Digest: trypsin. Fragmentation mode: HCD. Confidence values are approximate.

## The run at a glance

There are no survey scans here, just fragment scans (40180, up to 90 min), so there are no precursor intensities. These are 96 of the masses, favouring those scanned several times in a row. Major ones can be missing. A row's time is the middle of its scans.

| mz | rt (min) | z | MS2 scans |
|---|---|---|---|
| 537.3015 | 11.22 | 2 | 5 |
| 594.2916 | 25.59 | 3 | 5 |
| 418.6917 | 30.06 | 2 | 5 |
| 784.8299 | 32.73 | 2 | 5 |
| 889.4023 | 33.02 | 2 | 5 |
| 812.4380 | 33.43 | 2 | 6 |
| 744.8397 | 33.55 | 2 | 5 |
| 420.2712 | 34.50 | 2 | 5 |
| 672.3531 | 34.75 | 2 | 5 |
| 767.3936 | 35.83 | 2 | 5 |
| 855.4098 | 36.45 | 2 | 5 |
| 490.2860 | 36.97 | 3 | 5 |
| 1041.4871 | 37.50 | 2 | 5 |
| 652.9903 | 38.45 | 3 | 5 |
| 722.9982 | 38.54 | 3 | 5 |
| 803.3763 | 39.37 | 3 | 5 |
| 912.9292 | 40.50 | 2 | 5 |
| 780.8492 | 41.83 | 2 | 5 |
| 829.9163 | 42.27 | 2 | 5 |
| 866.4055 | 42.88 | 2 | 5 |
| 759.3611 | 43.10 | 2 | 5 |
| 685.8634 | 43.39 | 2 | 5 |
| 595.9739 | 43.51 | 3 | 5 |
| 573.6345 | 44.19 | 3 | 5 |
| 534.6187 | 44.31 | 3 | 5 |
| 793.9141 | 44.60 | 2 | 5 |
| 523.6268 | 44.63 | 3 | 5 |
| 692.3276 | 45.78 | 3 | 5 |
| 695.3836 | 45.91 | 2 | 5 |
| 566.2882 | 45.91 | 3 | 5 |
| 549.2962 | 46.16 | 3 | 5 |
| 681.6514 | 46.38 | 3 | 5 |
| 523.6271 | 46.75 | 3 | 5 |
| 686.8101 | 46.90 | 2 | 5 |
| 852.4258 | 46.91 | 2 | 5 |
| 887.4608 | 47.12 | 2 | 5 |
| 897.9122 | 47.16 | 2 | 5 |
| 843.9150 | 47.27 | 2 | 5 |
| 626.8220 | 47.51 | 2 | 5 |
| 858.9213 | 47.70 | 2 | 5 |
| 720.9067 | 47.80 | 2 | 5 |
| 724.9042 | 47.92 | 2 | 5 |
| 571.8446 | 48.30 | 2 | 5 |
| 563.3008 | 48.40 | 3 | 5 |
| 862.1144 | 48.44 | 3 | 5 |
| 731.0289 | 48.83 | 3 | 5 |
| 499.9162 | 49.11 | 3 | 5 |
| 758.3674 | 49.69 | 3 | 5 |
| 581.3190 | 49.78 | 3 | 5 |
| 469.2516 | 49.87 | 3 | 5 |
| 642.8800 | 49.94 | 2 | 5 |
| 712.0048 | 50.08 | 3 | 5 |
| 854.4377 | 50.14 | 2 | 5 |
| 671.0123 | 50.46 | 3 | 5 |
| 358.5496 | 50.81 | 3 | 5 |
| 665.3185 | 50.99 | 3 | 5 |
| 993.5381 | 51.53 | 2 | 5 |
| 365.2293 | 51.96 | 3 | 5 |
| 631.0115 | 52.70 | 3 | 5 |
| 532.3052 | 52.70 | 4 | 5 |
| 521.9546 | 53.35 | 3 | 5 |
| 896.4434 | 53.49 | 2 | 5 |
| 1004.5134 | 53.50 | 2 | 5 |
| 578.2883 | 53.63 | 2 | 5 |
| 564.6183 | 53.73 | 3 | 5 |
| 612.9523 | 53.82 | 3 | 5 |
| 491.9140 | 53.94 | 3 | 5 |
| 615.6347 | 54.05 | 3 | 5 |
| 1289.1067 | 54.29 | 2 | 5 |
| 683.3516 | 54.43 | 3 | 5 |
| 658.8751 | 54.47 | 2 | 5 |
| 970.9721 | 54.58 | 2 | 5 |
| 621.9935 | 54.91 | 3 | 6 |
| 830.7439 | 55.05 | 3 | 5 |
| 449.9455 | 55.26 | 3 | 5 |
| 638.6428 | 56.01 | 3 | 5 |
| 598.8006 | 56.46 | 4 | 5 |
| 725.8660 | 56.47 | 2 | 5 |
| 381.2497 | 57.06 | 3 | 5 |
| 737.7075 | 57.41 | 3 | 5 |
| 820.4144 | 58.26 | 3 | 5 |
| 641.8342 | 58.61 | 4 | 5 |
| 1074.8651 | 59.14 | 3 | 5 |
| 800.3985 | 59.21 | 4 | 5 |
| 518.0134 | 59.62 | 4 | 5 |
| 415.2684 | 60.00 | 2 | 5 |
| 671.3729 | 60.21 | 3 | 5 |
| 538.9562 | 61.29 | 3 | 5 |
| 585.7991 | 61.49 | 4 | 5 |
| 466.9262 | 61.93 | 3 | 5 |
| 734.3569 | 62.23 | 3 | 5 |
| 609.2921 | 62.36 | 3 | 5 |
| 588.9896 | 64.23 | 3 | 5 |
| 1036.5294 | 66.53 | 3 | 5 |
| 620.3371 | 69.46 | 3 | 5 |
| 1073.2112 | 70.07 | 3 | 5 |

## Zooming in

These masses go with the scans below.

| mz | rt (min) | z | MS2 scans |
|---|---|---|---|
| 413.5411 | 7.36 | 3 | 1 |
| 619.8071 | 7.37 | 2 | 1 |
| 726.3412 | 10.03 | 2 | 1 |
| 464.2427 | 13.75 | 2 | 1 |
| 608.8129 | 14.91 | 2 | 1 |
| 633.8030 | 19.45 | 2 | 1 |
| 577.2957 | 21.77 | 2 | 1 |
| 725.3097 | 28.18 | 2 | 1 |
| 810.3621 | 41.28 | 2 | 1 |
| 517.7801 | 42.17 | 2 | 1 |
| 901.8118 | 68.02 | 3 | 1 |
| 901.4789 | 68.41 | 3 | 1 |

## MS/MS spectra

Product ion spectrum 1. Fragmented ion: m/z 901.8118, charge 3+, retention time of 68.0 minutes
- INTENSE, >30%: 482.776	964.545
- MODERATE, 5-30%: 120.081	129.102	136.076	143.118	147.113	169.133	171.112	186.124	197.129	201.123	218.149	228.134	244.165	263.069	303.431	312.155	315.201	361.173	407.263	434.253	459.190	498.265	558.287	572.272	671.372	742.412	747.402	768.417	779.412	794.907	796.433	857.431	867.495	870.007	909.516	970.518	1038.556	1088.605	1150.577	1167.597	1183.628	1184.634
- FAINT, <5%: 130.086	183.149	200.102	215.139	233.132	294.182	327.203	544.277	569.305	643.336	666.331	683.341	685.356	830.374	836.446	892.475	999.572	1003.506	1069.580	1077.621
Interpretation: AVVGSTTLGSEVTTTINVLDVNDVAPK with an M+3 precursor 0.65; else AVVGSTTLGSEVTTTIN[Deamidated]VLDVNDVAPK with an M+2 precursor 0.25
The extra dalton could be deamidation or an isotope peak.
What each peak is (top candidate):
129.10 y1-H2O
130.09 y1-NH3
143.12 a2
147.11 y1
171.11 b2
244.17 y2
315.20 y3
327.20 b4
643.34 y6
742.41 y7
768.42 b9-H2O
857.43 y8
970.52 y9
1069.58 y10
1183.63 y11
1184.63 y11 13C

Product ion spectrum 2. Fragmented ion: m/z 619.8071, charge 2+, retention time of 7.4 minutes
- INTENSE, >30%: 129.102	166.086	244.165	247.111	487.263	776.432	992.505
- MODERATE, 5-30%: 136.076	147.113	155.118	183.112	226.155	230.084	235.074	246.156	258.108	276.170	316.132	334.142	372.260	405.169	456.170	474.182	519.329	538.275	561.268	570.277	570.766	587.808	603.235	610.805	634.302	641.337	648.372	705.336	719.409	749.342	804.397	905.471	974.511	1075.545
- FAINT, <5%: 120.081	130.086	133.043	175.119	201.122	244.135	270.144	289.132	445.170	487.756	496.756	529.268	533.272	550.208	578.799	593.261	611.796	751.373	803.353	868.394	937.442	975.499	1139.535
Interpretation: VM[Oxidation]SEGAEFKPK 0.99
What each peak is:
120.08 Imm-F
129.10 y1-H2O
130.09 y1-NH3
147.11 y1
183.11 b2-CH4SO
226.16 y2-H2O
235.07 int M[Oxidation]S
244.17 y2
247.11 b2
258.11 int EGA
270.14 b3-CH4SO
276.17 int FK
316.13 b3-H2O
334.14 b3
372.26 y3
445.17 b4-H2O
487.76 y9-H2O++
496.76 y9++
519.33 y4
538.28 y10-CH4SO++
561.27 y10-H2O++
570.28 y10++
587.81 precursor-CH4SO++
610.81 precursor-H2O++
648.37 y5
719.41 y6
776.43 y7
803.35 b8-CH4SO
905.47 y8
992.51 y9
1075.55 y10-CH4SO
1139.54 y10

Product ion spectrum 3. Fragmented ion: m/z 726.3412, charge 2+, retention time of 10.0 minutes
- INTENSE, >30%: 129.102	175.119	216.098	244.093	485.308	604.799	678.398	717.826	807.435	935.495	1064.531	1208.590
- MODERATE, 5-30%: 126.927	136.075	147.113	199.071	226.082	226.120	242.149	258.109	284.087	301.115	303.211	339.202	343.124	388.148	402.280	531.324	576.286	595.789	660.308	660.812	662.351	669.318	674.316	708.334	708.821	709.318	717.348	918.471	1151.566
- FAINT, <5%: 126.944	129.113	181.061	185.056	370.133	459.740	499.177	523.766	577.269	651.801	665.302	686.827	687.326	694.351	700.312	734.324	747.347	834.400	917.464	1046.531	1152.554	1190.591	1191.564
Interpretation: NEGSEQEFEVKR 0.99
What each peak is:
129.11 Imm-R
175.12 y1
216.10 a2
226.08 b2-H2O
244.09 b2
258.11 int EQ
284.09 b3-NH3
301.12 b3
303.21 y2
370.13 b4-H2O
388.15 b4
402.28 y3
459.74 y7-NH3++
499.18 b5-H2O
523.77 y8-H2O++
531.32 y4
576.29 y9++
595.79 y10-H2O++
604.80 y10++
660.31 y11-H2O++
660.81 y11-NH3++
669.32 y11++
678.40 y5
717.83 precursor-NH3++
807.44 y6
918.47 y7-NH3
935.50 y7
1046.53 y8-H2O
1064.53 y8
1151.57 y9
1190.59 y10-H2O
1191.56 y10-NH3
1208.59 y10

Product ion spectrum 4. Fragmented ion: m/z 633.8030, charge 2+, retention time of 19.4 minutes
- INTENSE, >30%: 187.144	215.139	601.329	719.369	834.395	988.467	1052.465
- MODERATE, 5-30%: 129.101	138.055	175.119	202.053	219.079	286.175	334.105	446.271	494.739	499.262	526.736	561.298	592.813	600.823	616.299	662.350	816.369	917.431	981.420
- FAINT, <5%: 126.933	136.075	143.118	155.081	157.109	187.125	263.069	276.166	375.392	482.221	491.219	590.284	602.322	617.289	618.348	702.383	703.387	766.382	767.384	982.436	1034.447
Interpretation: TIAM[Oxidation]DGTDGLTR 0.99
What each peak is:
157.11 y1-H2O
175.12 y1
187.14 a2
215.14 b2
219.08 int AM[Oxidation]
263.07 int M[Oxidation]D
276.17 y2
286.18 b3
334.11 int AM[Oxidation]D
446.27 y4
491.22 y9++
494.74 y10-CH4SO++
526.74 y10++
561.30 y5
662.35 y6
719.37 y7
834.40 y8
917.43 y9-CH4SO
981.42 y9
988.47 y10-CH4SO
1034.45 y10-H2O
1052.47 y10

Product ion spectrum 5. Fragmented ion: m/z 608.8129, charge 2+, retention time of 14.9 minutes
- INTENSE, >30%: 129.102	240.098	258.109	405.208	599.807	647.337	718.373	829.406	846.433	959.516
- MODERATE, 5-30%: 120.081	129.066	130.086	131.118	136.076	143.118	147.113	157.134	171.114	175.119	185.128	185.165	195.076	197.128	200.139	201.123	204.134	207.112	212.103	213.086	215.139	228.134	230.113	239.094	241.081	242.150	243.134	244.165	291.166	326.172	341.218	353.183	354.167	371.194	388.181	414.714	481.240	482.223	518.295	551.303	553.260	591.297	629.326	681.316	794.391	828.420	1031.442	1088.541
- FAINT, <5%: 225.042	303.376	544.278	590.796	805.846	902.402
Interpretation: QEIQAEINSGK 0.99
What each peak is:
129.10 y1-H2O
130.09 y1-NH3
147.11 y1
200.14 int IN-CO
204.13 y2
215.14 int EI-CO
228.13 int IN
230.11 a2
240.10 b2-H2O
241.08 b2-NH3
242.15 int IQ
243.13 int EI
258.11 b2
291.17 y3
353.18 b3-H2O
354.17 b3-NH3
371.19 b3
388.18 y4-NH3
405.21 y4
414.71 y8-H2O++
481.24 b4-H2O
482.22 b4-NH3
518.30 y5
553.26 b5-NH3
599.81 precursor-H2O++
629.33 y6-H2O
647.34 y6
681.32 b6-H2O
718.37 y7
828.42 y8-H2O
829.41 y8-NH3
846.43 y8
959.52 y9

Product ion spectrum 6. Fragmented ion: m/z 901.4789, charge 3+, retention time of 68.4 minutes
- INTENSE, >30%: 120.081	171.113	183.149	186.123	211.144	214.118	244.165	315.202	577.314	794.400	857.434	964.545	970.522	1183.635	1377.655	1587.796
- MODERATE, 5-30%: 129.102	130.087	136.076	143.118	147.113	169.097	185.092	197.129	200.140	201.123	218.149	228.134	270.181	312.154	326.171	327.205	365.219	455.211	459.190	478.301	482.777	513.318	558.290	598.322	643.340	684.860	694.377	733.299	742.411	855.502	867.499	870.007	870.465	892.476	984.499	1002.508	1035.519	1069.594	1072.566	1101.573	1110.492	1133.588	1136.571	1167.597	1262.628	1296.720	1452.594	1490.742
Interpretation: AVVGSTTLGSEVTTTINVLDVNDVAPK with an M+2 precursor 0.90
What each peak is:
129.10 y1-H2O
130.09 y1-NH3
143.12 a2
147.11 y1
171.11 b2
244.17 y2
270.18 b3
315.20 y3
327.21 b4
598.32 b7-H2O
643.34 y6
742.41 y7
857.43 y8
970.52 y9
984.50 b11-H2O
1002.51 b11
1069.59 y10
1101.57 b12
1183.64 y11
1296.72 y12

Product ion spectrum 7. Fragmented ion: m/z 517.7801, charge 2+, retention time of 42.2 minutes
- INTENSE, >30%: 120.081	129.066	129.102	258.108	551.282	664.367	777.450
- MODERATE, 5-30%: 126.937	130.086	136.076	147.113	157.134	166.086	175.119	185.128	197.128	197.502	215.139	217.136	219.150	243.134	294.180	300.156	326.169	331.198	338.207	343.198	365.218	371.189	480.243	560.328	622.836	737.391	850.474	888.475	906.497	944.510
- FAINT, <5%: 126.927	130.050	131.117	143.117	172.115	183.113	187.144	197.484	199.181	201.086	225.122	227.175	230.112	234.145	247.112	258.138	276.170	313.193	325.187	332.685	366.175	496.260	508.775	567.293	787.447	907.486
Interpretation: GAELLADAFK 0.99
What each peak is:
120.08 Imm-F
129.07 b2
129.10 y1-H2O
130.09 y1-NH3
147.11 y1
157.13 int LA-CO
185.13 int LA
199.18 int LL-CO
201.09 int AE
215.14 int EL-CO
225.12 int EL-H2O
227.18 int LL
230.11 a3
243.13 int EL
258.11 b3
276.17 y2-H2O
294.18 y2
300.16 int LAD
332.69 y6++
343.20 a4
365.22 y3
371.19 b4
480.24 y4
508.78 precursor-H2O++
551.28 y5
664.37 y6
777.45 y7
888.48 y8-H2O
906.50 y8

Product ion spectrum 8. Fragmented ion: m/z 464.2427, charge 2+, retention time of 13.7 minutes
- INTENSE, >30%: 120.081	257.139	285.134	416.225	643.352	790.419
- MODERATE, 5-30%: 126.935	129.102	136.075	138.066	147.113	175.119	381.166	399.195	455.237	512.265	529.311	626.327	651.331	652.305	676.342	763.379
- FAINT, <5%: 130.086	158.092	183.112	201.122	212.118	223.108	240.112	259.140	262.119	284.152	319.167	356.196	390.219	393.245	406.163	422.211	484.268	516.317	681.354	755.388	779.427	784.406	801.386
Interpretation: HFNIPSGR 0.99
What each peak is:
120.08 Imm-F
158.09 y1-NH3
175.12 y1
257.14 a2
262.12 int FN
285.13 b2
381.17 b3-H2O
399.20 y4-NH3
416.23 y4
455.24 precursor-H2O++
484.27 a4
512.27 b4
529.31 y5
626.33 y6-NH3
643.35 y6
790.42 y7

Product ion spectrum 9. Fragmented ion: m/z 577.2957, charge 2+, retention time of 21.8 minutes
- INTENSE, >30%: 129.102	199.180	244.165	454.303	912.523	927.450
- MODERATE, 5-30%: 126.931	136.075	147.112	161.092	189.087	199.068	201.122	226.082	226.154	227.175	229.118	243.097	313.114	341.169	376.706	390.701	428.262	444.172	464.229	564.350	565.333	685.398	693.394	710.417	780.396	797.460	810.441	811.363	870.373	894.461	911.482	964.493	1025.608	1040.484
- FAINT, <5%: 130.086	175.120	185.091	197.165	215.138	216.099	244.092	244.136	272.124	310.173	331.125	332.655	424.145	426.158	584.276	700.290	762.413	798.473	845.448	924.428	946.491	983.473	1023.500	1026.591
Interpretation: [Acetyl]-AENSQQPLPK 0.99
What each peak is:
129.10 y1-H2O
130.09 y1-NH3
147.11 y1
226.15 y2-H2O
243.10 b2
244.17 y2
313.11 int ENS-H2O
331.13 int ENS
426.16 b4-H2O
444.17 b4
454.30 y4
565.33 y5-NH3
693.39 y6-NH3
700.29 b6
710.42 y6
894.46 y8-NH3
1023.50 y9-NH3

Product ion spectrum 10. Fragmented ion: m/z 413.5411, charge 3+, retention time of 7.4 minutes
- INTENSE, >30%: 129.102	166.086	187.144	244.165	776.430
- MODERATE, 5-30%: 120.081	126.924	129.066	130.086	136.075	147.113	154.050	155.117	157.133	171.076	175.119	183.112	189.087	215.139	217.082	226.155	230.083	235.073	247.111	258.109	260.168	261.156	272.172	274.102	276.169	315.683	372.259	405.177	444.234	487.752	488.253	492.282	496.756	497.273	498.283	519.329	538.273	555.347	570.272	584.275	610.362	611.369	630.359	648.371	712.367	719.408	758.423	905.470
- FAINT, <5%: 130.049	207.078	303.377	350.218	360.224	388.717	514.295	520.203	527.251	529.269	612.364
Same neutral mass as scan 2, in a different charge state and at about the same time. Shared peaks include scan 2's y3, y4, y5, y6, y7, y8, y9++ and y10++.
Interpretation: VM[Oxidation]SEGAEFKPK 0.99
What each peak is:
120.08 Imm-F
129.10 y1-H2O
130.09 y1-NH3
147.11 y1
183.11 b2-CH4SO
226.16 y2-H2O
244.17 y2
247.11 b2
258.11 int EGA
260.17 y4++
274.10 int SEG
315.68 y5-H2O++
372.26 y3
388.72 y7++
405.18 int GAEF
444.23 y8-H2O++
487.75 y9-H2O++
488.25 y9-H2O++ 13C
496.76 y9++
519.33 y4
520.20 b5
538.27 y10-CH4SO++
570.27 y10++
630.36 y5-H2O
648.37 y5
719.41 y6
758.42 y7-H2O
776.43 y7
905.47 y8

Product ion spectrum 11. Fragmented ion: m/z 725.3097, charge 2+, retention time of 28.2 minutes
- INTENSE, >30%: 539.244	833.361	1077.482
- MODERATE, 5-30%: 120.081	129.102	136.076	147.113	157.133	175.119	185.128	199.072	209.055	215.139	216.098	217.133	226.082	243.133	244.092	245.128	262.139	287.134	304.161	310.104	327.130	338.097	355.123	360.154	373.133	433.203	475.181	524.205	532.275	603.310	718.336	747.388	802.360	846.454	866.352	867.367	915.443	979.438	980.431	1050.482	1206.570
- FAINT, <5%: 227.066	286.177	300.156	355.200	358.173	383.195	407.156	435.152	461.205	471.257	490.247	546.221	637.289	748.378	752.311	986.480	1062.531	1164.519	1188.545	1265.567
Interpretation: ENEPFDDAVEER 0.99
What each peak is:
120.08 Imm-F
175.12 y1
216.10 a2
217.13 int PF-CO
226.08 b2-H2O
227.07 b2-NH3
244.09 b2
245.13 int PF
287.13 y2-NH3
300.16 int AVE
304.16 y2
355.12 b3-H2O
360.15 int PFD
373.13 b3
433.20 y3
475.18 int PFDD
532.28 y4
539.24 y9++
546.22 int PFDDA
603.31 y5
718.34 y6
833.36 y7
980.43 y8
1077.48 y9

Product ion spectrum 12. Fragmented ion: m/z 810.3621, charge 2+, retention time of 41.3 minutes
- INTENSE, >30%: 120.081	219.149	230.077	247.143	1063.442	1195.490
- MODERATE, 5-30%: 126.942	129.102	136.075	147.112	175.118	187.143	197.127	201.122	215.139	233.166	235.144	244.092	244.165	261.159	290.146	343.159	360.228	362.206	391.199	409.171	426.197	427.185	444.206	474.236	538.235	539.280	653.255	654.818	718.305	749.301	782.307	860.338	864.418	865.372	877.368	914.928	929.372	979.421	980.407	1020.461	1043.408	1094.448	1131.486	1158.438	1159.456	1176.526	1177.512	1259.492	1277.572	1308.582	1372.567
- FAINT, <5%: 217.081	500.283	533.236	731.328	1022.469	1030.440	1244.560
Interpretation: DNLTLWQSEQDDR 0.90
What each peak is:
175.12 y1
230.08 b2
290.15 y2
343.16 b3
426.20 b4-H2O
427.19 b4-NH3
444.21 b4
533.24 y4
539.28 b5-H2O
749.30 y6
860.34 y7-NH3
877.37 y7
1063.44 y8
1176.53 y9
1277.57 y10
Looks chimeric with: VFITDNFEDM[Oxidation]M[Oxidation]PK/2 at m/z 809.86, with y1 147.11, y2 244.17, b2 247.14, b3 360.23, y3 391.20, y4 538.24, y6 782.31, y7 929.37, y8 1043.41, y9 1158.44, y10 1259.49, y11 1372.57

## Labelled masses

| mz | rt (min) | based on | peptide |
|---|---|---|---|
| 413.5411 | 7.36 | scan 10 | VM[Oxidation]SEGAEFKPK |
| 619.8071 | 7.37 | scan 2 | VM[Oxidation]SEGAEFKPK |
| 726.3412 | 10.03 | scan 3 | NEGSEQEFEVKR |
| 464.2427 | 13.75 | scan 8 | HFNIPSGR |
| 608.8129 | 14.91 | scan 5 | QEIQAEINSGK |
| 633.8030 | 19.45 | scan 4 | TIAM[Oxidation]DGTDGLTR |
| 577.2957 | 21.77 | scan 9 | [Acetyl]-AENSQQPLPK |
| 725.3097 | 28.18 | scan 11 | ENEPFDDAVEER |
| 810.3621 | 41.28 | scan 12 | DNLTLWQSEQDDR |
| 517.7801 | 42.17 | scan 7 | GAELLADAFK |
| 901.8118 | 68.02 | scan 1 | AVVGSTTLGSEVTTTINVLDVNDVAPK with an M+3 precursor (uncertain) |
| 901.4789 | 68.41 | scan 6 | AVVGSTTLGSEVTTTINVLDVNDVAPK with an M+2 precursor |